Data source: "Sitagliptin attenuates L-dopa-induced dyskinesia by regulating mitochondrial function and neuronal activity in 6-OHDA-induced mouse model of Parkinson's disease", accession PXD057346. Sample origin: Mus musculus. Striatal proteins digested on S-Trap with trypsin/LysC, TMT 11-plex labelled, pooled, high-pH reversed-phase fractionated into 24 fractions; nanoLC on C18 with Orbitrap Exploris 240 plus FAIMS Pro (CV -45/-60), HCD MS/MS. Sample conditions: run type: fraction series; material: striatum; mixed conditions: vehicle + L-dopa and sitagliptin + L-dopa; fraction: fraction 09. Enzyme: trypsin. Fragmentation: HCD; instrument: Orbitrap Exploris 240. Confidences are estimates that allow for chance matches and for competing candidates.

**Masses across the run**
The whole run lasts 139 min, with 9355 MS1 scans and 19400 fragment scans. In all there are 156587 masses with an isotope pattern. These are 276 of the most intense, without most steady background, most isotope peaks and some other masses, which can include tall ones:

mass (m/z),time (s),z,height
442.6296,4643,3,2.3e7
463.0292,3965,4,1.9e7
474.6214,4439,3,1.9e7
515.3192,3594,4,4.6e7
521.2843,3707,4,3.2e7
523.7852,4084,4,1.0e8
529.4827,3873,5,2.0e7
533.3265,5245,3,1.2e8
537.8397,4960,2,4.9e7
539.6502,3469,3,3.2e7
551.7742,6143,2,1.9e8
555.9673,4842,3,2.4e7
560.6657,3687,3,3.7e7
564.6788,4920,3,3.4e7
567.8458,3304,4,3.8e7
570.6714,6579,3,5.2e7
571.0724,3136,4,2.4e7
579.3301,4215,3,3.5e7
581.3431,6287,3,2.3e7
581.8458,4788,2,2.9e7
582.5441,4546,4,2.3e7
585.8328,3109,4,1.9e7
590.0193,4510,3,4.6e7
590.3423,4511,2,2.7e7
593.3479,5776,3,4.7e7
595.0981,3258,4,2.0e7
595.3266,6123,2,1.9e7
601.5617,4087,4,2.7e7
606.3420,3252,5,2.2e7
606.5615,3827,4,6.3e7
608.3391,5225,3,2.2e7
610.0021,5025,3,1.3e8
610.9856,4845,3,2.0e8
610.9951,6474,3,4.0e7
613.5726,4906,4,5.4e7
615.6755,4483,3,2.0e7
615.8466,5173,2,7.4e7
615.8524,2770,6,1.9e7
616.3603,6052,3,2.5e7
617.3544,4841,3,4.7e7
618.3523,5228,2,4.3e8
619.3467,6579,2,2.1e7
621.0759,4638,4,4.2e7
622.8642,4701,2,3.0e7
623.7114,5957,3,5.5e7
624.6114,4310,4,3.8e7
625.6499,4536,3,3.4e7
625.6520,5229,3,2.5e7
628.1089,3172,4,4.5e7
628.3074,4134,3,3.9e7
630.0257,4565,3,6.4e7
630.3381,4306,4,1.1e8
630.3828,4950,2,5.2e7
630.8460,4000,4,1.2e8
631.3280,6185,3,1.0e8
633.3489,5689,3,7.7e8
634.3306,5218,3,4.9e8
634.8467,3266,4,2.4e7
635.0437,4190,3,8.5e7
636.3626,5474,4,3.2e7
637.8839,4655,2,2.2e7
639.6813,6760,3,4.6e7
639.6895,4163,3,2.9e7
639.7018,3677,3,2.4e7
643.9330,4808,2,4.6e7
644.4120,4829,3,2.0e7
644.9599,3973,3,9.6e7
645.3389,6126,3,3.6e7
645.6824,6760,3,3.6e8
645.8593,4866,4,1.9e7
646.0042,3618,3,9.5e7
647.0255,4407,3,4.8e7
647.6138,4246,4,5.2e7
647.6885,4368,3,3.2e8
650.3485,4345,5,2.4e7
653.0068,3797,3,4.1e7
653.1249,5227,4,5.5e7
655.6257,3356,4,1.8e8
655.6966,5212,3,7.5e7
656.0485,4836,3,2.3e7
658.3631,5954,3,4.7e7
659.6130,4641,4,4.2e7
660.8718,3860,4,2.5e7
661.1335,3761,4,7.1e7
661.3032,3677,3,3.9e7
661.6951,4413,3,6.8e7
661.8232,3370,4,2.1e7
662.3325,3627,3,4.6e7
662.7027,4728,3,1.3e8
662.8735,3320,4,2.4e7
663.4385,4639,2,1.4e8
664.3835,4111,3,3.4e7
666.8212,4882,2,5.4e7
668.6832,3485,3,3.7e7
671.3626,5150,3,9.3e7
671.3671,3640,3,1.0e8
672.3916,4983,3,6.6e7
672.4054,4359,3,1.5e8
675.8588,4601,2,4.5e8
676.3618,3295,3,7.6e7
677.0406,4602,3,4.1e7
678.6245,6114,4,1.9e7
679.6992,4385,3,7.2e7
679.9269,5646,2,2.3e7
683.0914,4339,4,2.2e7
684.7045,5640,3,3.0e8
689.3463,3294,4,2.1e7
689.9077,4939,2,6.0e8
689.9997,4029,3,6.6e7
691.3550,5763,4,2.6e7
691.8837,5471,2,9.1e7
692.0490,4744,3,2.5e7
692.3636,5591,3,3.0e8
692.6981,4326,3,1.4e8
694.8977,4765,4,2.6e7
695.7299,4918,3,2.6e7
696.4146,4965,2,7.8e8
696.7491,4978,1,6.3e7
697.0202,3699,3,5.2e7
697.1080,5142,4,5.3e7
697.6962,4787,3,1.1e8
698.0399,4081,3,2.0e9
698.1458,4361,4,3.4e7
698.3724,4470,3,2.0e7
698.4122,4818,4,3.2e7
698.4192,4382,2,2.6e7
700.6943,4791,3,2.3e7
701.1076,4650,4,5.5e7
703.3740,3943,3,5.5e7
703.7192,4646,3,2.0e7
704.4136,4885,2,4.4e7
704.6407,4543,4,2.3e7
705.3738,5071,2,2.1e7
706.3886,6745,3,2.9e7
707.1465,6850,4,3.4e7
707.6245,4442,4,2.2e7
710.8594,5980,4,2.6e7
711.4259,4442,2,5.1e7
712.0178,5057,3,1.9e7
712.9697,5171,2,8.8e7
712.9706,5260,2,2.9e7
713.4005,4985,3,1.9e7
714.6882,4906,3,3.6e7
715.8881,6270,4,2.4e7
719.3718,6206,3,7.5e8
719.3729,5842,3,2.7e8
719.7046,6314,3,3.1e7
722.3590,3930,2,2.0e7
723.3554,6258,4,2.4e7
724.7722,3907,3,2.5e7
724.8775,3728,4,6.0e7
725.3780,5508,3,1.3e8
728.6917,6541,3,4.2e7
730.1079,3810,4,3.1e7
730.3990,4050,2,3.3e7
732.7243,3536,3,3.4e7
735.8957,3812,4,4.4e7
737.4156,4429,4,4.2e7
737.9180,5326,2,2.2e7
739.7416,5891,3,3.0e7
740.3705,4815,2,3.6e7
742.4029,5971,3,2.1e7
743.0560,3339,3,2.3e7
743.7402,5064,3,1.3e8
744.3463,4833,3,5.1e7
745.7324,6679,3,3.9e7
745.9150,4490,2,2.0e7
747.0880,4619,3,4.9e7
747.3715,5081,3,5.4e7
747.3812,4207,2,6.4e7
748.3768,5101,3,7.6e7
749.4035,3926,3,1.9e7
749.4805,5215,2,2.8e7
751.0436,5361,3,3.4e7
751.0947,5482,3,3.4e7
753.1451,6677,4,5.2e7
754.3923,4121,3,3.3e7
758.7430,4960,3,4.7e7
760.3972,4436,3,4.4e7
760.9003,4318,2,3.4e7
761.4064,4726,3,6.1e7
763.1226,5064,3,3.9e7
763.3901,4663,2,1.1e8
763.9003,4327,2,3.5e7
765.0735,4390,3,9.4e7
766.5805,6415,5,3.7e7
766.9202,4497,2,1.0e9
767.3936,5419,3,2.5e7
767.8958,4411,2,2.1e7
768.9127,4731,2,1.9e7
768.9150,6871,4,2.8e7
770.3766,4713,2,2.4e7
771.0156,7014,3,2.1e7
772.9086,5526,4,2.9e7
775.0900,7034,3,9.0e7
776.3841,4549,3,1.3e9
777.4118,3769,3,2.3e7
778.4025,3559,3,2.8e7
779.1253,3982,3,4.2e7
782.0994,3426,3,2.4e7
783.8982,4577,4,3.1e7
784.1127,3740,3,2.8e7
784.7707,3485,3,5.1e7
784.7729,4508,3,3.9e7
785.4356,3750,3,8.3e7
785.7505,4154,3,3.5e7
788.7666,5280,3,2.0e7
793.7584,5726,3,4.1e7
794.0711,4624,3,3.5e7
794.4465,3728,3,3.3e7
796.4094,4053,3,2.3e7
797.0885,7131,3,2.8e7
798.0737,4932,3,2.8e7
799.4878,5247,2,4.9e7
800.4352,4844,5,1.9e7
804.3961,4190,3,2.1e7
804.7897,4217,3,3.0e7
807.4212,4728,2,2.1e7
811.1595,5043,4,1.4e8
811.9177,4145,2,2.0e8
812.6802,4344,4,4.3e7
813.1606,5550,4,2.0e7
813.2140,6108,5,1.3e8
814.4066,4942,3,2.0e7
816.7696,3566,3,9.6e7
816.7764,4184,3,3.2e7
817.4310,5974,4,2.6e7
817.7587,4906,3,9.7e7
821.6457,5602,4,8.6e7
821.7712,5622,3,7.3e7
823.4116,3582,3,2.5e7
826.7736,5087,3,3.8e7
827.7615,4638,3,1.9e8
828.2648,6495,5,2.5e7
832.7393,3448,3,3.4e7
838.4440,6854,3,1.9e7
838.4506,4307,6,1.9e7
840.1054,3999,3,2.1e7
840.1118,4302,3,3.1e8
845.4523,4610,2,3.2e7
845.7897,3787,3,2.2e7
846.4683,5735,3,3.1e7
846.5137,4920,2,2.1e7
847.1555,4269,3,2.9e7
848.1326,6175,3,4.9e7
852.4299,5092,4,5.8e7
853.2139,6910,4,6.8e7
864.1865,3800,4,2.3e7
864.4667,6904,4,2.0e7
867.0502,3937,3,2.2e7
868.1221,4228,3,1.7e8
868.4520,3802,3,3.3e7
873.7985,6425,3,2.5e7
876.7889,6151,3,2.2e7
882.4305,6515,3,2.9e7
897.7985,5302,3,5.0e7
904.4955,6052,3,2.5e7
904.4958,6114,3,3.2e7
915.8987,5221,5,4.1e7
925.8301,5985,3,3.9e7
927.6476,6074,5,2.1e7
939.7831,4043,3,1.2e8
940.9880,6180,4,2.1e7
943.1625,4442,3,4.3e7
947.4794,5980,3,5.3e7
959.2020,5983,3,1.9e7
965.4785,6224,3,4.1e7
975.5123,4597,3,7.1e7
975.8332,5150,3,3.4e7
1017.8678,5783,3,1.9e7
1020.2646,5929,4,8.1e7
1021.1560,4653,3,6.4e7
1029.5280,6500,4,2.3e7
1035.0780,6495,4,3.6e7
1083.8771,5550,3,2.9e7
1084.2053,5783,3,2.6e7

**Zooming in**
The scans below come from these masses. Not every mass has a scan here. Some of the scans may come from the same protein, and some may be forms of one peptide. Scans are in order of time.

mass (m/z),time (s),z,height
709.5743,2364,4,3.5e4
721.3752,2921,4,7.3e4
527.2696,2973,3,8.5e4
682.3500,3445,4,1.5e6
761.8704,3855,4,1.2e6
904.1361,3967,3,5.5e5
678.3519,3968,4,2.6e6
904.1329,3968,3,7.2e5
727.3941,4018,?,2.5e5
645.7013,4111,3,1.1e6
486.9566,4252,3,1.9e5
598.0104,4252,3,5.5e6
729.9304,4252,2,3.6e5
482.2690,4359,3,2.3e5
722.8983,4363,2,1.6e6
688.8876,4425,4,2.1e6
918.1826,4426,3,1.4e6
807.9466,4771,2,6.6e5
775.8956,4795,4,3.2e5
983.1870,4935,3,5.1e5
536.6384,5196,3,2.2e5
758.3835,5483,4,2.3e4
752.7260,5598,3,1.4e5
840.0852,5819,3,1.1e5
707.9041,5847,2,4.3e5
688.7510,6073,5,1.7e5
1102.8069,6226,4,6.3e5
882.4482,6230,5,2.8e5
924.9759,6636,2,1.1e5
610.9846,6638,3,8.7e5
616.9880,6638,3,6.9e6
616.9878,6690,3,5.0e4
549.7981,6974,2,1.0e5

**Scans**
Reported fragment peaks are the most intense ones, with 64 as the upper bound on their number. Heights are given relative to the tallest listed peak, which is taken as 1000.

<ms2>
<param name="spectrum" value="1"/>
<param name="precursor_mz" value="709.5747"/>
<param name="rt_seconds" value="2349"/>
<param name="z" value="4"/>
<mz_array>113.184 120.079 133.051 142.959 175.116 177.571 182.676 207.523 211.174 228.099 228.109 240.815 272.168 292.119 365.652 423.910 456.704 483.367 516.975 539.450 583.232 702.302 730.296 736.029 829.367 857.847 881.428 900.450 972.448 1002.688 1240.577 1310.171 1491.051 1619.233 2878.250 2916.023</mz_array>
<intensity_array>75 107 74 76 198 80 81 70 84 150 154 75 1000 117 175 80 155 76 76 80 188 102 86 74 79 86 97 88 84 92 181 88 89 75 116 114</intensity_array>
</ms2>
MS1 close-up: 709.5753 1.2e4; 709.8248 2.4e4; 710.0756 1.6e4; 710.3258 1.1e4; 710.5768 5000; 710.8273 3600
Matched peaks: 272.168 is y2, 175.116 is y1, 583.232 is b4, 365.652 is b5²⁺, 456.704 is b7-H2O²⁺, 292.119 is b4²⁺, 120.079 is F immonium, 702.302 is a5, 730.296 is b5, 829.367 is b6
Rank 1: RC[+57.0215]HEFVTFSC[+57.0215]PGADK[+229.1629]GPASDDPR
Match confidence: tentative, 60%

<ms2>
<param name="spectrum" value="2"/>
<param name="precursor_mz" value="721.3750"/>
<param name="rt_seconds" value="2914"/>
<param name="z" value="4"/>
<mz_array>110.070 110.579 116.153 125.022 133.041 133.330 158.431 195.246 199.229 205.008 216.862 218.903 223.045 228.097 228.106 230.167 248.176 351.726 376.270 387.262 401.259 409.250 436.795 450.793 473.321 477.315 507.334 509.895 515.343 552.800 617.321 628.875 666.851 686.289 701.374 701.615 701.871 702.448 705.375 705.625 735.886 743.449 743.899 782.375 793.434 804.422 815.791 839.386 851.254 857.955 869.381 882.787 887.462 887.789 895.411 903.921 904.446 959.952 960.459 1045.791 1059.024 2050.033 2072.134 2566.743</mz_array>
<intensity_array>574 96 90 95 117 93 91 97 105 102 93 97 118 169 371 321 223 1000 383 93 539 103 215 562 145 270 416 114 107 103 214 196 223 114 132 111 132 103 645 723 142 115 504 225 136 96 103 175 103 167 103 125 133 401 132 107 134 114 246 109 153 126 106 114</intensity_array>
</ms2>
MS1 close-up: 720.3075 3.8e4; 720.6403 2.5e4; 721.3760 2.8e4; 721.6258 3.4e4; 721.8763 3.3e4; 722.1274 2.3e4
Matched peaks: 351.726 is b2²⁺, 705.625 is precursor-CH4SO⁴⁺ M+1, 705.375 is precursor-CH4SO⁴⁺, 450.793 is b4²⁺, 401.259 is b3²⁺, 743.899 is b9²⁺, 507.334 is b5²⁺, 230.167 is whole tag, 628.875 is b7²⁺, 857.955 is b11²⁺, 793.434 is b10²⁺, 133.041 is C(cam) immonium, 743.449 is y4-NH3, 515.343 is y2-NH3, 702.448 is b2
Rank 1: [+229.1629]-K[+229.1629]DVVIQDDDVEC[+57.0215]TM[+15.9949]VEK[+229.1629]R
Match confidence: fairly confident, 90%

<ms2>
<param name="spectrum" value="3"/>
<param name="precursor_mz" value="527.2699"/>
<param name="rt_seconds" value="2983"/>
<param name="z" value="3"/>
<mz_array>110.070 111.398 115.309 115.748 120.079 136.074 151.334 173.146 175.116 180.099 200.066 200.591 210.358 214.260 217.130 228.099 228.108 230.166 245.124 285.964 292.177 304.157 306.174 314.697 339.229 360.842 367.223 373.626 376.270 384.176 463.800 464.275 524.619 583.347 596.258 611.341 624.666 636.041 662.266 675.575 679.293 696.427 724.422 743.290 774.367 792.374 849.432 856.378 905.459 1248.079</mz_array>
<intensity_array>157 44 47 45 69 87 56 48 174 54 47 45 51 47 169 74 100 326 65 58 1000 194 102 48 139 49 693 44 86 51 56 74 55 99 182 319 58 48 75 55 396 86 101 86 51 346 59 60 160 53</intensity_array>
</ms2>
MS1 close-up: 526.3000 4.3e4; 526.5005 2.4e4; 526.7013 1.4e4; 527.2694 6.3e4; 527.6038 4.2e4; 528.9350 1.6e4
Matched peaks: 367.223 is b1, 679.293 is y5-CH4SO, 792.374 is y6-CH4SO, 230.166 is whole tag, 611.341 is b3, 304.157 is y2, 596.258 is y4, 175.116 is y1, 905.459 is y7-CH4SO, 110.070 is H immonium, 339.229 is a1, 306.174 is b3²⁺, 724.422 is b4, 583.347 is a3, 136.074 is Y immonium, 743.290 is y5, 696.427 is a4, 464.275 is b2, 120.079 is F immonium, 856.378 is y6
Rank 1: [+229.1629]-HPFILM[+15.9949]YEER
Match confidence: confident, 99%

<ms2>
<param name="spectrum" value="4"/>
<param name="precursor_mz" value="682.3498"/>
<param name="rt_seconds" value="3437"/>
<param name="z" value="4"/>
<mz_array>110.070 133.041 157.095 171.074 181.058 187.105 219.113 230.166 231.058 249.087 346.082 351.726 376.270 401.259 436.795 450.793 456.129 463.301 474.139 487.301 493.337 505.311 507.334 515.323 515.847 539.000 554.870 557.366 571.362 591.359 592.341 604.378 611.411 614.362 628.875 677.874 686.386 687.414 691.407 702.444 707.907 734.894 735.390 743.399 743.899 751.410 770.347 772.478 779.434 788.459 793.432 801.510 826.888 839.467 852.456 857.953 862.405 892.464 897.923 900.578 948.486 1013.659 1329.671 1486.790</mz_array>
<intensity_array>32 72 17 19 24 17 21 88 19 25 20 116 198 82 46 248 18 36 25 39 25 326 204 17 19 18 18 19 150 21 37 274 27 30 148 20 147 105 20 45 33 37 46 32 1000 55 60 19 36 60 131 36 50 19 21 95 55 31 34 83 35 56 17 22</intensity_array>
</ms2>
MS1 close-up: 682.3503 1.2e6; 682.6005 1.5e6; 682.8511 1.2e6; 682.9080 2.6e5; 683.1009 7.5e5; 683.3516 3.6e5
Against scan 2, this peptide measures about 156.10 Da lighter. Shared peaks include scan 2's b2²⁺, b3²⁺, b4²⁺, b5²⁺, b7²⁺, b9²⁺, b10²⁺ and b11²⁺.
Matched peaks: 743.899 is b9²⁺, 505.311 is y2, 604.378 is y3, 450.793 is b4²⁺, 507.334 is b5²⁺, 376.270 is y1, 571.362 is b6²⁺, 628.875 is b7²⁺, 686.386 is b8²⁺, 793.432 is b10²⁺, 351.726 is b2²⁺, 687.414 is y4-CH4SO, 857.953 is b11²⁺, 230.166 is whole tag, 900.578 is b4, 401.259 is b3²⁺, 133.041 is C(cam) immonium, 788.459 is y5-CH4SO, 1013.659 is b5, 751.410 is y4, 735.390 is b9-NH3²⁺, 702.444 is b2, 487.301 is y2-H2O, 734.894 is b9-H2O²⁺, 801.510 is b3, 948.486 is y6-CH4SO, 474.139 is int(QDDD), 249.087 is int(TM[+15.9949]), 1486.790 is b9, 852.456 is y5, 346.082 is int(DDD), 677.874 is b8-NH3²⁺, 231.058 is int(DD)
Rank 1: [+229.1629]-K[+229.1629]DVVIQDDDVEC[+57.0215]TM[+15.9949]VEK[+229.1629]
Match confidence: confident, 99%

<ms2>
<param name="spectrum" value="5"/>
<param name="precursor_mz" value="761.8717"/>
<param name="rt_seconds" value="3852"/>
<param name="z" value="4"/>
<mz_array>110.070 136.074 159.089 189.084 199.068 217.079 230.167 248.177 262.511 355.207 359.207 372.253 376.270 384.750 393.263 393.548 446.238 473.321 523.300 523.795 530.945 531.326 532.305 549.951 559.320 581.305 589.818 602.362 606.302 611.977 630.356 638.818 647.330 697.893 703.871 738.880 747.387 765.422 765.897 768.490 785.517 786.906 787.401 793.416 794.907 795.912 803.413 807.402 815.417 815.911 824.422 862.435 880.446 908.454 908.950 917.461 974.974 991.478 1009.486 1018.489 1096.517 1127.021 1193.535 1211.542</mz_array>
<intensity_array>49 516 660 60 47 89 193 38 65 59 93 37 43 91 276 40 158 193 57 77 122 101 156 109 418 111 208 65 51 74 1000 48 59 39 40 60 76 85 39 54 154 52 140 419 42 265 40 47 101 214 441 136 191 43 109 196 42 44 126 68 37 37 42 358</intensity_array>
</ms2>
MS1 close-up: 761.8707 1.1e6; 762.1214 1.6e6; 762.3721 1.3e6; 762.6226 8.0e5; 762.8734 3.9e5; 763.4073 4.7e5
Matched peaks: 630.356 is b4, 159.089 is W immonium, 136.074 is Y immonium, 824.422 is y12²⁺, 793.416 is b5, 559.320 is b3, 1211.542 is b9, 393.263 is y4²⁺, 795.912 is y11²⁺, 815.911 is y12-NH3²⁺, 589.818 is y7²⁺, 917.461 is y13²⁺, 230.167 is whole tag, 473.321 is y2, 880.446 is b6, 446.238 is b2, 532.305 is y6²⁺, 785.517 is y4, 787.401 is y11-NH3²⁺, 862.435 is b6-H2O, 1009.486 is b7, 530.945 is y11³⁺, 581.305 is y7-NH3²⁺, 908.950 is y13-NH3²⁺, 549.951 is y12³⁺, 815.417 is y12-H2O²⁺, 531.326 is a3, 359.207 is b1, 384.750 is y4-NH3²⁺, 217.079 is int(SE), 765.422 is a5, 523.795 is y6-NH3²⁺, 747.387 is y10²⁺, 611.977 is y13³⁺, 1018.489 is y15²⁺, 262.511 is y4³⁺, 602.362 is a4, 189.084 is int(SE-CO), 738.880 is y10-NH3²⁺, 647.330 is y8²⁺, 355.207 is y6³⁺, 523.300 is y6-H2O²⁺, 768.490 is y4-NH3, 786.906 is y11-H2O²⁺, 638.818 is y8-NH3²⁺, 199.068 is int(SE-H2O), 991.478 is b7-H2O, 376.270 is y1, 908.454 is y13-H2O²⁺, 974.974 is y14²⁺, 1193.535 is b9-H2O, 393.548 is y7³⁺, 703.871 is y9²⁺, 1096.517 is b8
Rank 1: [+229.1629]-ESLAYSESDWGPSLDDYDRRPK[+229.1629]
Match confidence: confident, 99%

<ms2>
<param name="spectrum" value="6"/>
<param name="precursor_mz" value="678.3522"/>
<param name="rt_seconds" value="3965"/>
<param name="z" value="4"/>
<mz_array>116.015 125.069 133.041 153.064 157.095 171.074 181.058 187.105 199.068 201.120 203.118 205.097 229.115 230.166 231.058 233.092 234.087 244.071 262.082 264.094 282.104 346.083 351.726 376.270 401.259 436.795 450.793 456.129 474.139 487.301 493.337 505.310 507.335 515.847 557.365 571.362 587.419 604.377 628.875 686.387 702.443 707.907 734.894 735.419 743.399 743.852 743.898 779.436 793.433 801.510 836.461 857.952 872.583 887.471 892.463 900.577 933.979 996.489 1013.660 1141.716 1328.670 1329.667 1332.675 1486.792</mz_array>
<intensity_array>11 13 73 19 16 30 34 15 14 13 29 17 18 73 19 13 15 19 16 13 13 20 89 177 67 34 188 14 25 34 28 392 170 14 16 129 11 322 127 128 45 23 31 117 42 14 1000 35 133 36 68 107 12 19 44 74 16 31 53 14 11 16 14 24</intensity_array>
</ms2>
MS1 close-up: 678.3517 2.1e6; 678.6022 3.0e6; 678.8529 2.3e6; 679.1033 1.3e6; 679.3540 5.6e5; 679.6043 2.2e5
Relative to scan 4, the neutral mass is about 15.99 Da lighter. Shared peaks include that scan's b8²⁺, b9, b9²⁺, b10²⁺, b11²⁺, y1, y2 and y3. Moved by the same mass: scan 4's y4 to 735.419, y5 to 836.461.
Matched peaks: 743.898 is b9²⁺, 505.310 is y2, 604.377 is y3, 450.793 is b4²⁺, 376.270 is y1, 507.335 is b5²⁺, 793.433 is b10²⁺, 571.362 is b6²⁺, 686.387 is b8²⁺, 628.875 is b7²⁺, 735.419 is y4, 857.952 is b11²⁺, 351.726 is b2²⁺, 900.577 is b4, 133.041 is C(cam) immonium, 230.166 is whole tag, 836.461 is y5, 401.259 is b3²⁺, 1013.660 is b5, 702.443 is b2, 801.510 is b3, 487.301 is y2-H2O, 734.894 is b9-H2O²⁺, 996.489 is y6, 474.139 is int(QDDD), 1486.792 is b9, 346.083 is int(DDD), 244.071 is int(C[+57.0215]T-H2O), 231.058 is int(DD), 229.115 is int(VE), 205.097 is int(TM-CO), 262.082 is int(C[+57.0215]T), 234.087 is int(C[+57.0215]T-CO), 1141.716 is b6, 233.092 is int(TM), 201.120 is int(VE-CO), 872.583 is a4, 587.419 is b1
Rank 1: [+229.1629]-K[+229.1629]DVVIQDDDVEC[+57.0215]TMVEK[+229.1629]
Match confidence: confident, 99%

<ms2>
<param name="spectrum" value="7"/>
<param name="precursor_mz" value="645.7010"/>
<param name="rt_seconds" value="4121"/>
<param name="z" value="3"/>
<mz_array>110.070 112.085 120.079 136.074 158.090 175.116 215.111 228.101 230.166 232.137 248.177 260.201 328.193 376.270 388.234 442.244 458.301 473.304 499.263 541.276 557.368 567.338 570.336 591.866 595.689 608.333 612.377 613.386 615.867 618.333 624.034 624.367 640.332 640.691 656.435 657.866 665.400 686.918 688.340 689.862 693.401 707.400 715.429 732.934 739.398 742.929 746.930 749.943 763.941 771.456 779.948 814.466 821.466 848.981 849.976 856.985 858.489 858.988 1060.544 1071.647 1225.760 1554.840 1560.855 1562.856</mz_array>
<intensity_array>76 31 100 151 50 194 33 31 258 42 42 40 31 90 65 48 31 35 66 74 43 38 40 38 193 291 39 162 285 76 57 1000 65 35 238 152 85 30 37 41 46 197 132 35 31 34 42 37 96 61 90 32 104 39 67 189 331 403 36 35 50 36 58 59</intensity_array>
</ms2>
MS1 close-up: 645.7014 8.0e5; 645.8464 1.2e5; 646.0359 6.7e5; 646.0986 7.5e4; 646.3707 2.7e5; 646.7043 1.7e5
Matched peaks: 624.367 is precursor-CH4SO³⁺, 230.166 is whole tag, 656.435 is y6, 175.116 is y1, 613.386 is y9²⁺, 715.429 is y11²⁺, 120.079 is F immonium, 779.948 is y12²⁺, 499.263 is b3-CH4SO, 640.332 is b7²⁺, 771.456 is y7, 158.090 is y1-NH3, 1225.760 is y9, 442.244 is b2-CH4SO, 557.368 is y5, 232.137 is y2, 689.862 is b8²⁺, 570.336 is int(PK[+229.1629]D), 215.111 is y2-NH3, 328.193 is y3-NH3, 458.301 is y4, 739.398 is b9²⁺, 112.085 is R-NH3 immonium, 686.918 is y10²⁺
Rank 1: [+229.1629]-M[+15.9949]EGFPK[+229.1629]DVVILGR
Match confidence: confident, 99%

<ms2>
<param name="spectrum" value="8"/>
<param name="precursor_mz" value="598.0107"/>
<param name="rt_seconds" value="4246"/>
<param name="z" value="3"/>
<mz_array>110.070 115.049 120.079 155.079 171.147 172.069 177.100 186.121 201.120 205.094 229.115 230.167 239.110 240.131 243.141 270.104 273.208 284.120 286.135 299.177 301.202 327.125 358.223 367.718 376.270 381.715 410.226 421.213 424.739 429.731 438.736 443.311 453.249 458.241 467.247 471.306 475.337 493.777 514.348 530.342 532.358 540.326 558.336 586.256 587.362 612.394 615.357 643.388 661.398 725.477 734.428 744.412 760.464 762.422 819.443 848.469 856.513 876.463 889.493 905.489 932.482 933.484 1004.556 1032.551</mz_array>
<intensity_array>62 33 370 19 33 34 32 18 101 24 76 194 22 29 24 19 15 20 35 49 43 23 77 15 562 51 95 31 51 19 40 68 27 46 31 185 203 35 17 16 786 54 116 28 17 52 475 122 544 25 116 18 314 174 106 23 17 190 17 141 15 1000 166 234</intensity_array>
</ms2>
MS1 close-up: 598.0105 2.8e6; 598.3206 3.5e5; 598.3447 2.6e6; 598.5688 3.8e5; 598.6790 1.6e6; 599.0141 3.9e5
Matched peaks: 933.484 is b9, 532.358 is y3, 376.270 is y1, 661.398 is y4, 615.357 is b5, 120.079 is F immonium, 760.464 is y5, 1032.551 is b10, 475.337 is y2, 230.167 is whole tag, 876.463 is b8, 471.306 is b3, 762.422 is b6, 1004.556 is a10, 905.489 is a9, 643.388 is y4-H2O, 734.428 is a6, 558.336 is b4, 819.443 is b7, 201.120 is int(IS), 358.223 is b2, 229.115 is int(VE), 443.311 is a3, 540.326 is b4-H2O, 301.202 is b1, 286.135 is int(VEG), 172.069 is int(GGG), 115.049 is int(GG), 177.100 is int(GF-CO), 205.094 is int(GF), 848.469 is a8, 744.412 is b6-H2O, 587.362 is a5, 514.348 is y3-H2O, 530.342 is a4, 273.208 is a1
Rank 1: [+229.1629]-AGISGFGGGVVEGVK[+229.1629]
Match confidence: confident, 99%

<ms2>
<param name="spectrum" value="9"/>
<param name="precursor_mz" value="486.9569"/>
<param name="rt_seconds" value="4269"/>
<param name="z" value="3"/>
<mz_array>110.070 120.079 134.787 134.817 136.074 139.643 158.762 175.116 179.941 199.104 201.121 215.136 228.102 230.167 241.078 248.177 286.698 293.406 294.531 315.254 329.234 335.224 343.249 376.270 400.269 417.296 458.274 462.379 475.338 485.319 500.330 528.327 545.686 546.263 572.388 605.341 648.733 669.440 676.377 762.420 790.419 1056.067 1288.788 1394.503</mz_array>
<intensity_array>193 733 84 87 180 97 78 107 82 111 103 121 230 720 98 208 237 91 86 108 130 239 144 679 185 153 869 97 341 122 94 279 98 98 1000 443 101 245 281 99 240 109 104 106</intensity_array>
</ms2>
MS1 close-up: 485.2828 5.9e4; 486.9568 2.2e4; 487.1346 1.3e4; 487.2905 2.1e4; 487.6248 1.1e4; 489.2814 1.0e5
Matched peaks: 572.388 is y3, 458.274 is b2, 120.079 is F immonium, 230.167 is whole tag, 376.270 is y1, 605.341 is b3, 475.338 is y2, 676.377 is b4, 669.440 is y4, 790.419 is b5, 335.224 is y4²⁺, 286.698 is y3²⁺, 343.249 is b1, 315.254 is a1, 762.420 is a5
Rank 1: [+229.1629]-LN[+0.9840]FANPPVK[+229.1629]
Match confidence: confident, 99%

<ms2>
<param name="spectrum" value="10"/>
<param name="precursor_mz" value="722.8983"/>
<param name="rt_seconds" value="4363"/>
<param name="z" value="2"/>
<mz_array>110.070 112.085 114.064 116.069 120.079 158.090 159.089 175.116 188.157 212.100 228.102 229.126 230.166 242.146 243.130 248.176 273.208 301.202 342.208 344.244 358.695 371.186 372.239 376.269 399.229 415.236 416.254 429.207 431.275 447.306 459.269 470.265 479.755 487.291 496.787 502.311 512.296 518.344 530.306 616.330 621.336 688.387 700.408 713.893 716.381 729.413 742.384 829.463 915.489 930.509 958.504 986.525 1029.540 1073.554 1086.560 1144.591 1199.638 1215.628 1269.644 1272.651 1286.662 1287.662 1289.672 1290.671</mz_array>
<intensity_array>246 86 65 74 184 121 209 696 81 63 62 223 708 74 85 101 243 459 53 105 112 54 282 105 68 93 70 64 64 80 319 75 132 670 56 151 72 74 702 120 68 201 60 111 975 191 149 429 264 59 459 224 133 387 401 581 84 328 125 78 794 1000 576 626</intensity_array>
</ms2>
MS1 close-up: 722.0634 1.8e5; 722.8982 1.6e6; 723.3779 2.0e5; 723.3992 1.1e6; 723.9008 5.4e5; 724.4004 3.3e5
Matched peaks: 716.381 is b5, 230.166 is whole tag, 530.306 is b4, 175.116 is y1, 487.291 is y5, 1144.591 is y11, 958.504 is b7, 301.202 is b1, 829.463 is b6, 1086.560 is b9, 1073.554 is y10, 459.269 is b3, 372.239 is b2, 915.489 is y8, 273.208 is a1, 986.525 is y9, 229.126 is y2-NH3, 159.089 is W immonium, 688.387 is a5, 729.413 is y7, 502.311 is a4, 1029.540 is b8, 158.090 is y1-NH3, 616.330 is y6, 713.893 is precursor-H2O²⁺, 344.244 is a2, 112.085 is R-NH3 immonium, 243.130 is int(LE), 1199.638 is b10, 470.265 is y5-NH3, 242.146 is int(AGL), 512.296 is b4-H2O, 416.254 is y4, 399.229 is y4-NH3, 431.275 is a3, 429.207 is int(WLE), 930.509 is a7, 371.186 is int(LEAG), 342.208 is y3-NH3
Rank 1: [+229.1629]-AASAWLEAGLAR
Match confidence: confident, 99%

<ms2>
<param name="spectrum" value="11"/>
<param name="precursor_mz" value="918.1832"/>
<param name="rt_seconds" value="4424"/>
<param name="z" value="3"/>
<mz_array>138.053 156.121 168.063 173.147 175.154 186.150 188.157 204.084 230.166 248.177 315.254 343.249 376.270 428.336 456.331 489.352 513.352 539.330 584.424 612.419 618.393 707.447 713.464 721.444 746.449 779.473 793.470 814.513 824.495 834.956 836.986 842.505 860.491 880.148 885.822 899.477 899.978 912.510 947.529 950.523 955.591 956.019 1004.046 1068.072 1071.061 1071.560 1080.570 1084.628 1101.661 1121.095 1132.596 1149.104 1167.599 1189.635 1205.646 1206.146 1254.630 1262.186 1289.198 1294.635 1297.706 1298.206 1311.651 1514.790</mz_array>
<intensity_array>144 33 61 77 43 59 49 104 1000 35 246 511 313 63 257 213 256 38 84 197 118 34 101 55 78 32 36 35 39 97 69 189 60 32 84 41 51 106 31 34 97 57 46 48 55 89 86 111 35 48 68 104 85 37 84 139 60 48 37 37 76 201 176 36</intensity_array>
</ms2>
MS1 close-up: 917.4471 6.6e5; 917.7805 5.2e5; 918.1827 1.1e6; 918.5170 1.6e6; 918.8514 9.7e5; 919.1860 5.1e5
Matched peaks: 230.166 is whole tag, 343.249 is b1, 376.270 is y1, 456.331 is b2, 513.352 is b3, 315.254 is a1, 489.352 is y2, 612.419 is b4, 842.505 is b6, 1311.651 is y10, 1206.146 is y18²⁺ M+1, 618.393 is y3, 1084.628 is b8, 912.510 is precursor-NH3³⁺, 1149.104 is y17²⁺, 713.464 is b5, 955.591 is b7, 834.956 is y11²⁺, 1071.560 is y15²⁺ M+1, 1080.570 is y7, 1167.599 is y8, 1205.646 is y18²⁺, 584.424 is a4, 746.449 is y4, 836.986 is b12²⁺, 1132.596 is b17²⁺, 428.336 is a2, 1254.630 is y9, 860.491 is y5, 956.019 is y13²⁺, 721.444 is b9²⁺, 1071.061 is y15²⁺, 899.978 is y12²⁺ M+1, 1068.072 is b16²⁺, 1004.046 is b15²⁺, 899.477 is y12²⁺, 824.495 is b6-H2O, 1294.635 is y10-NH3, 793.470 is b11²⁺, 814.513 is a6
Rank 1: [+229.1629]-LIGVTEIEK[+229.1629]GSSYGNQELK[+229.1629]
Match confidence: confident, 99%

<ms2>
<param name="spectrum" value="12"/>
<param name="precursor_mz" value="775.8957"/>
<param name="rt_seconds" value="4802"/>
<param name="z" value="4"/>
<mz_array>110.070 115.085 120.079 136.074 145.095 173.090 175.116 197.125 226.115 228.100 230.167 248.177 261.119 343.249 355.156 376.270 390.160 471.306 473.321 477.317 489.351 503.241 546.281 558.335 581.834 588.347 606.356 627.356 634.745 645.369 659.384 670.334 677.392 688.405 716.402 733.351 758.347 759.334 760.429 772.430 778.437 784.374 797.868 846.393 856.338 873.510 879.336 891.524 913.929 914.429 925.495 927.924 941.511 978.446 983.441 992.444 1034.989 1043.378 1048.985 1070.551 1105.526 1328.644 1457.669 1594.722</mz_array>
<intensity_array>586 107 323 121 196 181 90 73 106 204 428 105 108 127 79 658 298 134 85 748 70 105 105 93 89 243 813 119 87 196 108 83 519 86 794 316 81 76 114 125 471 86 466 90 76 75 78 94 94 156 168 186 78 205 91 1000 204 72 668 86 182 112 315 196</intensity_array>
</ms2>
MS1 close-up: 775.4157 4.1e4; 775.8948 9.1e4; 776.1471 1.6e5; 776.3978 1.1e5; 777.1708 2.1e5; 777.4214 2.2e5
Matched peaks: 992.444 is b15²⁺, 606.356 is y3, 716.402 is b5, 477.317 is y2, 1048.985 is b16²⁺, 376.270 is y1, 110.070 is H immonium, 677.392 is y4, 778.437 is y5, 797.868 is b12²⁺, 230.167 is whole tag, 1457.669 is b11, 390.160 is int(PYE), 588.347 is y3-H2O, 145.095 is int(TA-CO), 645.369 is b4, 1594.722 is b12, 927.924 is b14²⁺, 1105.526 is b17²⁺, 173.090 is int(TA), 471.306 is b2, 343.249 is b1, 136.074 is Y immonium, 627.356 is b4-H2O, 760.429 is y5-H2O, 261.119 is int(PY), 659.384 is y4-H2O, 226.115 is int(PQ), 503.241 is int(PYEL), 891.524 is y6, 558.335 is b3, 983.441 is b15-H2O²⁺, 846.393 is b13²⁺, 1070.551 is b8, 688.405 is a5, 355.156 is int(PQE), 941.511 is b7, 873.510 is y6-H2O
Rank 1: [+229.1629]-IQSSAPQEEEEHPYELLLTAETK[+229.1629]
Match confidence: confident, 99%

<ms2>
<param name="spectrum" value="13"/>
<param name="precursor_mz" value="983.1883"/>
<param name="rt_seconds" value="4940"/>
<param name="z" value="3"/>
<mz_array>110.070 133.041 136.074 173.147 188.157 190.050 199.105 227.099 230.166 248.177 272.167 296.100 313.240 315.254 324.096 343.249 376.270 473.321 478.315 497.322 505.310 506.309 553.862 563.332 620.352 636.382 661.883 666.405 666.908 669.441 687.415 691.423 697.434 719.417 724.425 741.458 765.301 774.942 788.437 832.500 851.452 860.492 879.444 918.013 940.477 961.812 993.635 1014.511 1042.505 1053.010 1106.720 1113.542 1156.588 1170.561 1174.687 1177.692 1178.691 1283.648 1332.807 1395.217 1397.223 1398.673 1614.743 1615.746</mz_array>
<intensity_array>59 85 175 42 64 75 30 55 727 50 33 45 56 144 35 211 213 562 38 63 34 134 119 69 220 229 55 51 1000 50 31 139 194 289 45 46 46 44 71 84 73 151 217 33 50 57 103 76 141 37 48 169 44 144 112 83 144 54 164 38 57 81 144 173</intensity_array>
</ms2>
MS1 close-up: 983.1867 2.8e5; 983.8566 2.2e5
Matched peaks: 666.908 is y7²⁺, 230.166 is whole tag, 473.321 is y2, 719.417 is b5, 636.382 is y3, 620.352 is b4, 879.444 is b6, 376.270 is y1, 343.249 is b1, 697.434 is int(PELK[+229.1629]), 136.074 is Y immonium, 1615.746 is b13 M+1, 1113.542 is b8, 1332.807 is y7, 860.492 is int(PELK[+229.1629]Y), 1614.743 is b13, 315.254 is a1, 1170.561 is b9, 1042.505 is b7, 691.423 is a5, 506.309 is b2, 553.862 is y5²⁺, 993.635 is y4, 133.041 is C(cam) immonium, 1398.673 is b11, 1014.511 is a7, 851.452 is a6, 563.332 is b3, 497.322 is y4²⁺, 227.099 is int(PE), 1283.648 is b10, 1106.720 is y5, 296.100 is int(C[+57.0215]Y-CO), 724.425 is y8²⁺, 774.942 is y9²⁺, 478.315 is a2, 324.096 is int(C[+57.0215]Y), 199.105 is int(PE-CO)
Rank 1: [+229.1629]-LYGGVC[+57.0215]YAGIDTDPELK[+229.1629]YPK[+229.1629] selected as M+1
Match confidence: confident, 99%

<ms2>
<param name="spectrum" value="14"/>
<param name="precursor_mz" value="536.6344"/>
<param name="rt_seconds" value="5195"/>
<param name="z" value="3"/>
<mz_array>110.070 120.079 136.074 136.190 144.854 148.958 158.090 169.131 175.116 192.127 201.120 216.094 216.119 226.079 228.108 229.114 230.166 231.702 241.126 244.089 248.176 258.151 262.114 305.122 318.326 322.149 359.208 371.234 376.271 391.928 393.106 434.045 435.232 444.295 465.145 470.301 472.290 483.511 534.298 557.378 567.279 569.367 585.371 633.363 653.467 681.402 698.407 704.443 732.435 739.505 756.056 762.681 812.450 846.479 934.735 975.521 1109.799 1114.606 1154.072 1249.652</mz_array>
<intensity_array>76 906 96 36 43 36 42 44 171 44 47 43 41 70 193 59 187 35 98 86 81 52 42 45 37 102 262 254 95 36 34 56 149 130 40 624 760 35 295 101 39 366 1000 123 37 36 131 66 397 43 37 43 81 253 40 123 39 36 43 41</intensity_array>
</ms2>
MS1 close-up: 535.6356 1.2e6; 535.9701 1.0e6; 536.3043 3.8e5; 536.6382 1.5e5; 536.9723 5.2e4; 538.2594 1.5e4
Matched peaks: 585.371 is b3, 120.079 is F immonium, 472.290 is b2, 470.301 is y4-CH4SO, 732.435 is b4, 569.367 is y5-CH4SO, 534.298 is y4, 359.208 is b1, 371.234 is y3-CH4SO, 846.479 is b5, 230.166 is whole tag, 175.116 is y1, 435.232 is y3, 698.407 is y6-CH4SO, 444.295 is a2, 975.521 is b6, 633.363 is y5, 322.149 is y2, 557.378 is a3, 244.089 is int(NE), 812.450 is y7-CH4SO, 226.079 is int(NE-H2O), 704.443 is a4, 229.114 is int(EV), 258.151 is y2-CH4SO, 201.120 is int(EV-CO), 305.122 is y2-NH3, 216.094 is int(NE-CO), 262.114 is int(FN), 158.090 is y1-NH3
Rank 1: [+229.1629]-ELLFNEVVIM[+15.9949]R
Match confidence: confident, 99%

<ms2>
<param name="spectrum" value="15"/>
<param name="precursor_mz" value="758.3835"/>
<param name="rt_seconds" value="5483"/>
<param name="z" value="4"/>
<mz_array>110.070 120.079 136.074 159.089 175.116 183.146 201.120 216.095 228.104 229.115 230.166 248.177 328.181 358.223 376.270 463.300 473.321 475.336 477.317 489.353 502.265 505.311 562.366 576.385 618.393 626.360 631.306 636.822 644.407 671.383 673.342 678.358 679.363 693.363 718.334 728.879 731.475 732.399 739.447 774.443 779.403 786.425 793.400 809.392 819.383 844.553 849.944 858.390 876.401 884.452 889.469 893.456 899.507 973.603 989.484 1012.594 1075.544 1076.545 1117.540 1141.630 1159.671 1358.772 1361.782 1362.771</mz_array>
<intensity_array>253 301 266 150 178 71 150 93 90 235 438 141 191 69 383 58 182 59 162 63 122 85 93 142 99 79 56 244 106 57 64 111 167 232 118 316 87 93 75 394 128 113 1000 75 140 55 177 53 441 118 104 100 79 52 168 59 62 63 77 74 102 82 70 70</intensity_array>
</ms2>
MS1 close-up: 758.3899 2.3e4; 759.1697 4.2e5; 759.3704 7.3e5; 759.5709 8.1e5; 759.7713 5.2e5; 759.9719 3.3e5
Matched peaks: 793.400 is b11²⁺, 876.401 is y8, 230.166 is whole tag, 728.879 is b10²⁺, 636.822 is b8²⁺, 693.363 is b9²⁺, 175.116 is y1, 849.944 is b12²⁺, 989.484 is y9, 819.383 is y7, 502.265 is y4, 718.334 is y6, 884.452 is b13-H2O²⁺, 893.456 is b13²⁺, 1117.540 is y10, 631.306 is y5, 858.390 is y8-H2O
Rank 1: [+229.1629]-EVQRLQEC[+57.0215]IAELSQQLGTSEQAQR
Match confidence: confident, 99%
Probably co-isolated: [+229.1629]-QWELLLEK[+229.1629] (2+), giving 376.270 is y1, 505.311 is y2, 618.393 is y3, 673.342 is b3, 731.475 is y4, 786.425 is b4, 844.553 is y5, 899.507 is b5, 973.603 is y6, 1141.630 is b7, 1159.671 is y7

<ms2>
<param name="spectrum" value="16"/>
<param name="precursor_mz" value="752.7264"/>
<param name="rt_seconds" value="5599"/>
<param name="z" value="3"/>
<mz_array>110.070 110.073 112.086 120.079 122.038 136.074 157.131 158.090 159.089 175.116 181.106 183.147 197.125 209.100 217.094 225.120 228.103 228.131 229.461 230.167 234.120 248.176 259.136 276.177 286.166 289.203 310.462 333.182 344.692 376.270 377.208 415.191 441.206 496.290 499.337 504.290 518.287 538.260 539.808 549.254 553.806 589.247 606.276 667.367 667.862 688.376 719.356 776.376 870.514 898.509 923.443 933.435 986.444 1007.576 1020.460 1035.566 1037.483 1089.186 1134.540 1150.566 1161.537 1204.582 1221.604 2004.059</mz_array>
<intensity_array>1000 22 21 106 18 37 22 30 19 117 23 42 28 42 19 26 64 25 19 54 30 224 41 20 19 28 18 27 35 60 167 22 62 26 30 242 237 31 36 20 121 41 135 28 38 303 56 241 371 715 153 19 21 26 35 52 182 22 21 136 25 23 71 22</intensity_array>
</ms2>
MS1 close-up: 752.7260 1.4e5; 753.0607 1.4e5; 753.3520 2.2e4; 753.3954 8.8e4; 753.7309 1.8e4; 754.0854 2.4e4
Matched peaks: 110.070 is H immonium, 898.509 is b6, 870.514 is a6, 688.376 is b4, 776.376 is y8, 518.287 is b7²⁺, 1037.483 is y10, 377.208 is y3, 923.443 is y9, 1150.566 is y11, 606.276 is y6, 553.806 is b8²⁺, 175.116 is y1, 120.079 is F immonium, 1221.604 is y12, 719.356 is y7, 230.167 is whole tag, 1035.566 is b7, 209.100 is int(HA), 259.136 is y2-NH3, 589.247 is y6-NH3, 667.862 is b10²⁺ M+1, 1020.460 is y10-NH3, 158.090 is y1-NH3, 667.367 is b10²⁺, 1007.576 is a7, 228.131 is int(LN), 1204.582 is y12-NH3, 181.106 is int(HA-CO), 112.086 is R-NH3 immonium, 549.254 is y5, 217.094 is int(FS[-18.0106])
Rank 1: [+229.1629]-ELFS[-18.0106]PLHALNFGIGGDTTR
Match confidence: leaning, 70%
Other candidates: [+229.1629]-E[-18.0106]LFSPLHALNFGIGGDTTR, doubtful, 20%
The peaks do not settle the modification site.

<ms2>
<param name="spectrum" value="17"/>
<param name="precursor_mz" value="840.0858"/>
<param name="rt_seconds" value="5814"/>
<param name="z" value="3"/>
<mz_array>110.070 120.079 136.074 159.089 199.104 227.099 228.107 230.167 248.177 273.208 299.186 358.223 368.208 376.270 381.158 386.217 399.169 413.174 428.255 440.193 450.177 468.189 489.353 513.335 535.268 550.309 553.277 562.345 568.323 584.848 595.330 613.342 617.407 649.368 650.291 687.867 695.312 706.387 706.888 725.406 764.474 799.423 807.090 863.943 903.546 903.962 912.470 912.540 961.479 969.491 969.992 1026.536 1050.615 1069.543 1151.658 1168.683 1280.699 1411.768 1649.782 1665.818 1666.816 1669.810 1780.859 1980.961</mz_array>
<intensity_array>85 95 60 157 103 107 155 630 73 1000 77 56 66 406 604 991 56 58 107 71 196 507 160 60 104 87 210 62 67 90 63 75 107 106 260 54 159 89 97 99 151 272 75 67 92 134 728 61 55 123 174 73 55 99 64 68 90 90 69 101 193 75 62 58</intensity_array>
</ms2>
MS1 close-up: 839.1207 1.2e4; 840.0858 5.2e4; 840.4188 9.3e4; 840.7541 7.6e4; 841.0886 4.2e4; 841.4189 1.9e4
Matched peaks: 912.470 is y12²⁺, 230.167 is whole tag, 381.158 is b1, 468.189 is b2, 376.270 is y1, 799.423 is y10²⁺, 553.277 is a3, 450.177 is b2-H2O, 969.992 is y13²⁺ M+1, 489.353 is y2, 695.312 is b4, 159.089 is W immonium, 764.474 is y4, 903.962 is y12-NH3²⁺, 969.491 is y13²⁺, 617.407 is y3, 227.099 is int(PE), 649.368 is y8²⁺, 199.104 is int(PE-CO), 1069.543 is y15²⁺, 706.888 is y9²⁺ M+1, 120.079 is F immonium, 903.546 is y5-NH3, 584.848 is y7²⁺, 1280.699 is y8-NH3, 1411.768 is y9, 706.387 is y9²⁺, 440.193 is a2, 1168.683 is y7, 863.943 is y11²⁺, 1151.658 is y7-NH3, 413.174 is int(PEW), 1050.615 is y6-NH3
Rank 1: [+229.1629]-C[+47.9847]SLNPEWNETFRFQLK[+229.1629]
Match confidence: fairly confident, 90%

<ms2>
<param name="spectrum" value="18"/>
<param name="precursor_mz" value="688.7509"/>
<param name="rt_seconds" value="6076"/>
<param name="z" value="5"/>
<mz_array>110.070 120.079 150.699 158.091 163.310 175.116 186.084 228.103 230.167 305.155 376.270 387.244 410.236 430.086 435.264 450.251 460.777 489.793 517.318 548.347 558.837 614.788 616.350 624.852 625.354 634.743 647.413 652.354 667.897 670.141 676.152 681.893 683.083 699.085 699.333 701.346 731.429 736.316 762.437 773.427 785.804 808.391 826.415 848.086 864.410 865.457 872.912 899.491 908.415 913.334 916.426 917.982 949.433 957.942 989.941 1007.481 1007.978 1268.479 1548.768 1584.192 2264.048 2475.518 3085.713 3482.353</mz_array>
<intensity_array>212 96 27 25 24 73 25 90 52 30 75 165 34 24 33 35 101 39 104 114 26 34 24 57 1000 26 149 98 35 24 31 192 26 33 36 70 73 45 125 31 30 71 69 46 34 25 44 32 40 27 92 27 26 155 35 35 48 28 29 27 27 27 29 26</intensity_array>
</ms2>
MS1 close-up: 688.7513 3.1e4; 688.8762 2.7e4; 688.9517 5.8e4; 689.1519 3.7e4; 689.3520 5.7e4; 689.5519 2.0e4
Matched peaks: 625.354 is b7²⁺, 110.070 is H immonium, 681.893 is b8²⁺, 387.244 is b3²⁺, 957.942 is y16-CH4SO²⁺, 647.413 is y5, 762.437 is y6, 548.347 is y4, 517.318 is b5²⁺, 460.777 is b4²⁺, 120.079 is F immonium, 916.426 is y15²⁺, 175.116 is y1, 731.429 is b9²⁺, 808.391 is y13²⁺, 701.346 is y11²⁺, 230.167 is whole tag, 872.912 is y14²⁺, 989.941 is y16²⁺, 450.251 is y7²⁺, 614.788 is y10-NH3²⁺, 435.264 is y3, 899.491 is y7, 305.155 is y2-NH3, 558.837 is b6-H2O²⁺, 158.091 is y1-NH3, 616.350 is b7-H2O²⁺
Rank 1: [+229.1629]-AK[+229.1629]DFLTDLVM[+15.9949]SEVDRC[+57.0215]GEHDVLIFR
Match confidence: confident, 99%

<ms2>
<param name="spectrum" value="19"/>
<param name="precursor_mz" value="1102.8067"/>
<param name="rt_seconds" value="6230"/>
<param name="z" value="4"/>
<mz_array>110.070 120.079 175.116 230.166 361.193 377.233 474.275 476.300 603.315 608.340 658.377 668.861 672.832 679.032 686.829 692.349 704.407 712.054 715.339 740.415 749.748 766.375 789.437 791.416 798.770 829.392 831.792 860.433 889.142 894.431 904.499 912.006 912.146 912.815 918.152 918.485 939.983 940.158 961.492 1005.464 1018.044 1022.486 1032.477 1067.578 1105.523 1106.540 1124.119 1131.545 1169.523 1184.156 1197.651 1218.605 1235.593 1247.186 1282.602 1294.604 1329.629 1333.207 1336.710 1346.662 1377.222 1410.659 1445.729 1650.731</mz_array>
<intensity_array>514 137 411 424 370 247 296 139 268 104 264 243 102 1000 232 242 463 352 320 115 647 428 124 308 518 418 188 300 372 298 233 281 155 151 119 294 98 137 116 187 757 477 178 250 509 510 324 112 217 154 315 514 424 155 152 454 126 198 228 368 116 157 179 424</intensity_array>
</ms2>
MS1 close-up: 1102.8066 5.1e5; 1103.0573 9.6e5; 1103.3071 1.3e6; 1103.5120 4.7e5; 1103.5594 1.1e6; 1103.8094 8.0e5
Matched peaks: 679.032 is b11³⁺, 1018.044 is b11²⁺, 749.748 is b13³⁺, 798.770 is b14³⁺, 1218.605 is y9-CH4SO, 1105.523 is y8-CH4SO, 1022.486 is y7, 704.407 is b4, 766.375 is y5, 230.166 is whole tag, 1235.593 is y26³⁺, 175.116 is y1, 889.142 is b17³⁺, 361.193 is y2, 1346.662 is y10-CH4SO, 712.054 is b12³⁺, 1124.119 is b13²⁺, 1197.651 is b14²⁺, 894.431 is y6, 474.275 is y3, 918.485 is b18³⁺ M+1, 912.006 is b9²⁺, 603.315 is y4, 1067.578 is b12²⁺, 377.233 is b1, 668.861 is b7²⁺, 1336.710 is b7, 1169.523 is y8, 1333.207 is b17²⁺, 831.792 is b15³⁺, 1005.464 is y7-NH3, 1445.729 is y11-CH4SO, 1410.659 is y10, 1247.186 is b15²⁺, 1282.602 is y9, 476.300 is b2, 120.079 is F immonium, 918.152 is b18³⁺, 608.340 is b9³⁺
Rank 1: [+229.1629]-FVLDC[+57.0215]K[+229.1629]DK[+229.1629]EPDVLFVGDSM[+15.9949]VQLM[+15.9949]QQYEIWR
Match confidence: confident, 99%

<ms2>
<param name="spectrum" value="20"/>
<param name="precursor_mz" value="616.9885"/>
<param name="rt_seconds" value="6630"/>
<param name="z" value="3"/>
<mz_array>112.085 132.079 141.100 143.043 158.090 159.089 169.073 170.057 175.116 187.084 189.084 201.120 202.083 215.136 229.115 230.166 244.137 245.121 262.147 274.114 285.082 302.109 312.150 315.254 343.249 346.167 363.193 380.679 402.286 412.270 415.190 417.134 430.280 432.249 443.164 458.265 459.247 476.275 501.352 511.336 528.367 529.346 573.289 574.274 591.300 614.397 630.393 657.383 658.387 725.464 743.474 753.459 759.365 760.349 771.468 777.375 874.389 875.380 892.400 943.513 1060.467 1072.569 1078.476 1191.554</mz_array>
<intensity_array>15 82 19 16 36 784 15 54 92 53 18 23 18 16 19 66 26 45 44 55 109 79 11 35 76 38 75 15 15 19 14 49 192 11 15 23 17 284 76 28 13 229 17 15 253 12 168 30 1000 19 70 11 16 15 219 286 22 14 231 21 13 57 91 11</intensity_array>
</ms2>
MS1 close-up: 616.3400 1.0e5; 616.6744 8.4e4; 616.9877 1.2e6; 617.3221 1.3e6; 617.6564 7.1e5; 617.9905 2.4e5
Matched peaks: 658.387 is b4, 159.089 is W immonium, 777.375 is y6, 476.275 is y4, 591.300 is y5, 892.400 is y7, 529.346 is b3, 771.468 is b5, 430.280 is b2, 630.393 is a4, 175.116 is y1, 1078.476 is y8, 302.109 is int(WD), 343.249 is b1, 501.352 is a3, 363.193 is y3, 743.474 is a5, 230.166 is whole tag, 1072.569 is b7, 274.114 is int(WD-CO), 417.134 is int(DWD), 245.121 is y2-NH3, 262.147 is y2, 346.167 is y3-NH3, 158.090 is y1-NH3, 315.254 is a1, 511.336 is b3-H2O, 244.137 is y2-H2O, 201.120 is int(VE-CO), 458.265 is y4-H2O, 874.389 is y7-H2O, 412.270 is b2-H2O, 229.115 is int(VE), 189.084 is int(TS), 573.289 is y5-H2O, 459.247 is y4-NH3, 215.136 is int(LT), 759.365 is y6-H2O, 380.679 is y6-NH3²⁺, 574.274 is y5-NH3, 112.085 is R-NH3 immonium, 402.286 is a2, 760.349 is y6-NH3, 875.380 is y7-NH3, 415.190 is int(IWD), 1060.467 is y8-H2O, 1191.554 is y9, 753.459 is b5-H2O
Rank 1: [+229.1629]-LSVEIWDWDLTSR
Match confidence: confident, 99%

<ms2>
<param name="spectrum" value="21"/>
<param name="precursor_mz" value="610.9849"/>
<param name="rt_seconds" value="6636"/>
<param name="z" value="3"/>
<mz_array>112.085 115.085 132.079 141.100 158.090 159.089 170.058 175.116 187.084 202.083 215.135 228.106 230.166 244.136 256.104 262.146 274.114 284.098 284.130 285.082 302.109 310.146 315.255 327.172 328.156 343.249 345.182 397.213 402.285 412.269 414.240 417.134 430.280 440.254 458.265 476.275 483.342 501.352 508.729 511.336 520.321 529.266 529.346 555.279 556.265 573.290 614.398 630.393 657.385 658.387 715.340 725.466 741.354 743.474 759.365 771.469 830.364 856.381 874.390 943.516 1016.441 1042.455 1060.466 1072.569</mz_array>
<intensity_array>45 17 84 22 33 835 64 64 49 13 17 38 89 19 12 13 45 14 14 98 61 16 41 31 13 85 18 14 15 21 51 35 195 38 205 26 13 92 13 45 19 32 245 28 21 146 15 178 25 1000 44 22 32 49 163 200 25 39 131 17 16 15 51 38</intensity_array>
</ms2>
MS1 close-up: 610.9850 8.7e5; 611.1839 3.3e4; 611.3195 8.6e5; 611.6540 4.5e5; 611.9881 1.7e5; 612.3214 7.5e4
Matched peaks: none made
Rank 1: no confident match

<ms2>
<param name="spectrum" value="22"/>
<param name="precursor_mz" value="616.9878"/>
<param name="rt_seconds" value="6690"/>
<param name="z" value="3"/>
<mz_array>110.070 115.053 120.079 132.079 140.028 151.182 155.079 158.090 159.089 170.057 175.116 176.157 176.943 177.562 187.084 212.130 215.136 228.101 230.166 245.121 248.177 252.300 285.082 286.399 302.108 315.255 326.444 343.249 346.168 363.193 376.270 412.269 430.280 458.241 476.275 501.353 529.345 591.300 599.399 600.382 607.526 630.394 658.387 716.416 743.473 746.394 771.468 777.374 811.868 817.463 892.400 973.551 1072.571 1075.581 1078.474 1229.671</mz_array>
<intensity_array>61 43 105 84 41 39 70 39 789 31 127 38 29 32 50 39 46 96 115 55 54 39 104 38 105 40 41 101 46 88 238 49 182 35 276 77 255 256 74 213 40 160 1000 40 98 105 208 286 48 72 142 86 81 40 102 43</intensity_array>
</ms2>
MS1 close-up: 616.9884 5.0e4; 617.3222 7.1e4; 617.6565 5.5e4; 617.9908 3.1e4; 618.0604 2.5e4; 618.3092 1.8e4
The same precursor as scan 20. Shared peaks include scan 20's b7, y1, y3, y4, y5, y6, y7 and y8.
Matched peaks: 658.387 is b4, 159.089 is W immonium, 777.374 is y6, 476.275 is y4, 591.300 is y5, 529.345 is b3, 771.468 is b5, 430.280 is b2, 630.394 is a4, 892.400 is y7, 175.116 is y1, 230.166 is whole tag, 302.108 is int(WD), 1078.474 is y8, 343.249 is b1, 743.473 is a5, 363.193 is y3, 1072.571 is b7, 501.353 is a3, 245.121 is y2-NH3, 412.269 is b2-H2O, 215.136 is int(LT), 346.168 is y3-NH3, 315.255 is a1, 158.090 is y1-NH3
Rank 1: [+229.1629]-LSVEIWDWDLTSR
Match confidence: confident, 99%

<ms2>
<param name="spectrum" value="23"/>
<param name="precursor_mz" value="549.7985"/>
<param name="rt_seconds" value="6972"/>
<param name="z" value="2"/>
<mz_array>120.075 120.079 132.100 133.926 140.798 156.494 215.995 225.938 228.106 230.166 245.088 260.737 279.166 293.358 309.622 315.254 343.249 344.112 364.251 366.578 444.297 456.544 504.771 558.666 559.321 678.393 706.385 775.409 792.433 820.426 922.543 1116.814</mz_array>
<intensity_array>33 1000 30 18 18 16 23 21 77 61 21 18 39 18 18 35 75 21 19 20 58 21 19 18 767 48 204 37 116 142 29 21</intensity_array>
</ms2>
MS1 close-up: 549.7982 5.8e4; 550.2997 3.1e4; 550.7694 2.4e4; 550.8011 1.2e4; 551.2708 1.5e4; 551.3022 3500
Matched peaks: 120.079 is F immonium, 559.321 is b3, 706.385 is b4, 820.426 is b5, 792.433 is a5, 343.249 is b1, 230.166 is whole tag, 444.297 is b2, 678.393 is a4, 279.166 is y2, 315.254 is a1, 132.100 is y1
Rank 1: [+229.1629]-LTDFNFL
Match confidence: confident, 99%

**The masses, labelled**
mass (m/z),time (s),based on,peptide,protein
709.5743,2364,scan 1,RC[+57.0215]HEFVTFSC[+57.0215]PGADK[+229.1629]GPASDDPR (uncertain),"Prkcb, if the peptide is right"
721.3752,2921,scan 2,[+229.1629]-K[+229.1629]DVVIQDDDVEC[+57.0215]TM[+15.9949]VEK[+229.1629]R,Prkcb (or a close relative)
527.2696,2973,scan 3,[+229.1629]-HPFILM[+15.9949]YEER,Map2k4
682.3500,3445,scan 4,[+229.1629]-K[+229.1629]DVVIQDDDVEC[+57.0215]TM[+15.9949]VEK[+229.1629],Prkcb (or a close relative)
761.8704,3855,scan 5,[+229.1629]-ESLAYSESDWGPSLDDYDRRPK[+229.1629],Pak5
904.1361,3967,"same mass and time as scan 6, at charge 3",[+229.1629]-K[+229.1629]DVVIQDDDVEC[+57.0215]TMVEK[+229.1629],Prkcb (or a close relative)
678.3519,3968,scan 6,[+229.1629]-K[+229.1629]DVVIQDDDVEC[+57.0215]TMVEK[+229.1629],Prkcb (or a close relative)
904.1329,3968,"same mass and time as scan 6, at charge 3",[+229.1629]-K[+229.1629]DVVIQDDDVEC[+57.0215]TMVEK[+229.1629],Prkcb (or a close relative)
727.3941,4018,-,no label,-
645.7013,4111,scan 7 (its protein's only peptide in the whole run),[+229.1629]-M[+15.9949]EGFPK[+229.1629]DVVILGR,Oga (rests on one peptide)
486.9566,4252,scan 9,[+229.1629]-LN[+0.9840]FANPPVK[+229.1629],Map2k4
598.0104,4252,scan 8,[+229.1629]-AGISGFGGGVVEGVK[+229.1629],Tmcc2
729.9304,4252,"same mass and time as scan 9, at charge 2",[+229.1629]-LN[+0.9840]FANPPVK[+229.1629],Map2k4
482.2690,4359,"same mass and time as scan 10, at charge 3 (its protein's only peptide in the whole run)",[+229.1629]-AASAWLEAGLAR,Ptpmt1 (rests on one peptide)
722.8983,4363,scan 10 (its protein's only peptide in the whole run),[+229.1629]-AASAWLEAGLAR,Ptpmt1 (rests on one peptide)
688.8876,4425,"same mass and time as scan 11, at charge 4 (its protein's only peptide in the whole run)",[+229.1629]-LIGVTEIEK[+229.1629]GSSYGNQELK[+229.1629],Agpat3 (rests on one peptide)
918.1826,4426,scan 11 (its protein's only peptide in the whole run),[+229.1629]-LIGVTEIEK[+229.1629]GSSYGNQELK[+229.1629],Agpat3 (rests on one peptide)
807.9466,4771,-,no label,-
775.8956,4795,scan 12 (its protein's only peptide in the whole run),[+229.1629]-IQSSAPQEEEEHPYELLLTAETK[+229.1629],Anks1a (rests on one peptide)
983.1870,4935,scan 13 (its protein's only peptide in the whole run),[+229.1629]-LYGGVC[+57.0215]YAGIDTDPELK[+229.1629]YPK[+229.1629] selected as M+1,Cpeb2 (or a close relative) (rests on one peptide)
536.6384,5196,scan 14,[+229.1629]-ELLFNEVVIM[+15.9949]R,Pak5 (or a close relative)
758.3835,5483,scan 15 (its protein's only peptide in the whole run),[+229.1629]-EVQRLQEC[+57.0215]IAELSQQLGTSEQAQR,Mprip (rests on one peptide)
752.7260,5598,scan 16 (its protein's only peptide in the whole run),[+229.1629]-ELFS[-18.0106]PLHALNFGIGGDTTR (site uncertain),Pafah1b2 (rests on one peptide)
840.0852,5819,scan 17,[+229.1629]-C[+47.9847]SLNPEWNETFRFQLK[+229.1629],Prkcb
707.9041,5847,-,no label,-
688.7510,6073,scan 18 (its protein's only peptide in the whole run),[+229.1629]-AK[+229.1629]DFLTDLVM[+15.9949]SEVDRC[+57.0215]GEHDVLIFR,Rasal2 (rests on one peptide)
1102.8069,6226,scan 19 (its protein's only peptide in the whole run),[+229.1629]-FVLDC[+57.0215]K[+229.1629]DK[+229.1629]EPDVLFVGDSM[+15.9949]VQLM[+15.9949]QQYEIWR,Pafah1b2 (rests on one peptide)
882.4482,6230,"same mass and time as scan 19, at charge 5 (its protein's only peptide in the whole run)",[+229.1629]-FVLDC[+57.0215]K[+229.1629]DK[+229.1629]EPDVLFVGDSM[+15.9949]VQLM[+15.9949]QQYEIWR,Pafah1b2 (rests on one peptide)
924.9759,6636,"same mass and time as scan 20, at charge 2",[+229.1629]-LSVEIWDWDLTSR,Prkcb
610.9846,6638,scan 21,no label,-
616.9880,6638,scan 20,[+229.1629]-LSVEIWDWDLTSR,Prkcb
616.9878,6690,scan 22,[+229.1629]-LSVEIWDWDLTSR,Prkcb
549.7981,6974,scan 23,[+229.1629]-LTDFNFL,Prkcb (or a close relative)

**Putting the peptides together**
- Scans 2, 4, 6, 17, 20, 22 and 23: 5 peptides of Protein kinase C beta type (Prkcb, P68404). These scans cover residues 217-232, 240-252, 339-345 and 375-392 of its 671 residues. 3 of the peptides could also come from a close relative. Scan 1 may belong here too.
- Scans 3 and 9: 2 peptides of Dual specificity mitogen-activated protein kinase kinase 4 (Map2k4, P47809). These scans cover residues 44-52 and 362-371 of its 397 residues.
- Scans 5 and 14: 2 peptides of Serine/threonine-protein kinase PAK 5 (Pak5, Q8C015). These scans cover residues 248-269 and 489-499 of its 719 residues. 1 of the peptides could also come from a close relative.
- Scans 16 and 19: 2 peptides of Platelet-activating factor acetylhydrolase IB subunit alpha2 (Pafah1b2, Q61206). These scans cover residues 31-79 of its 229 residues.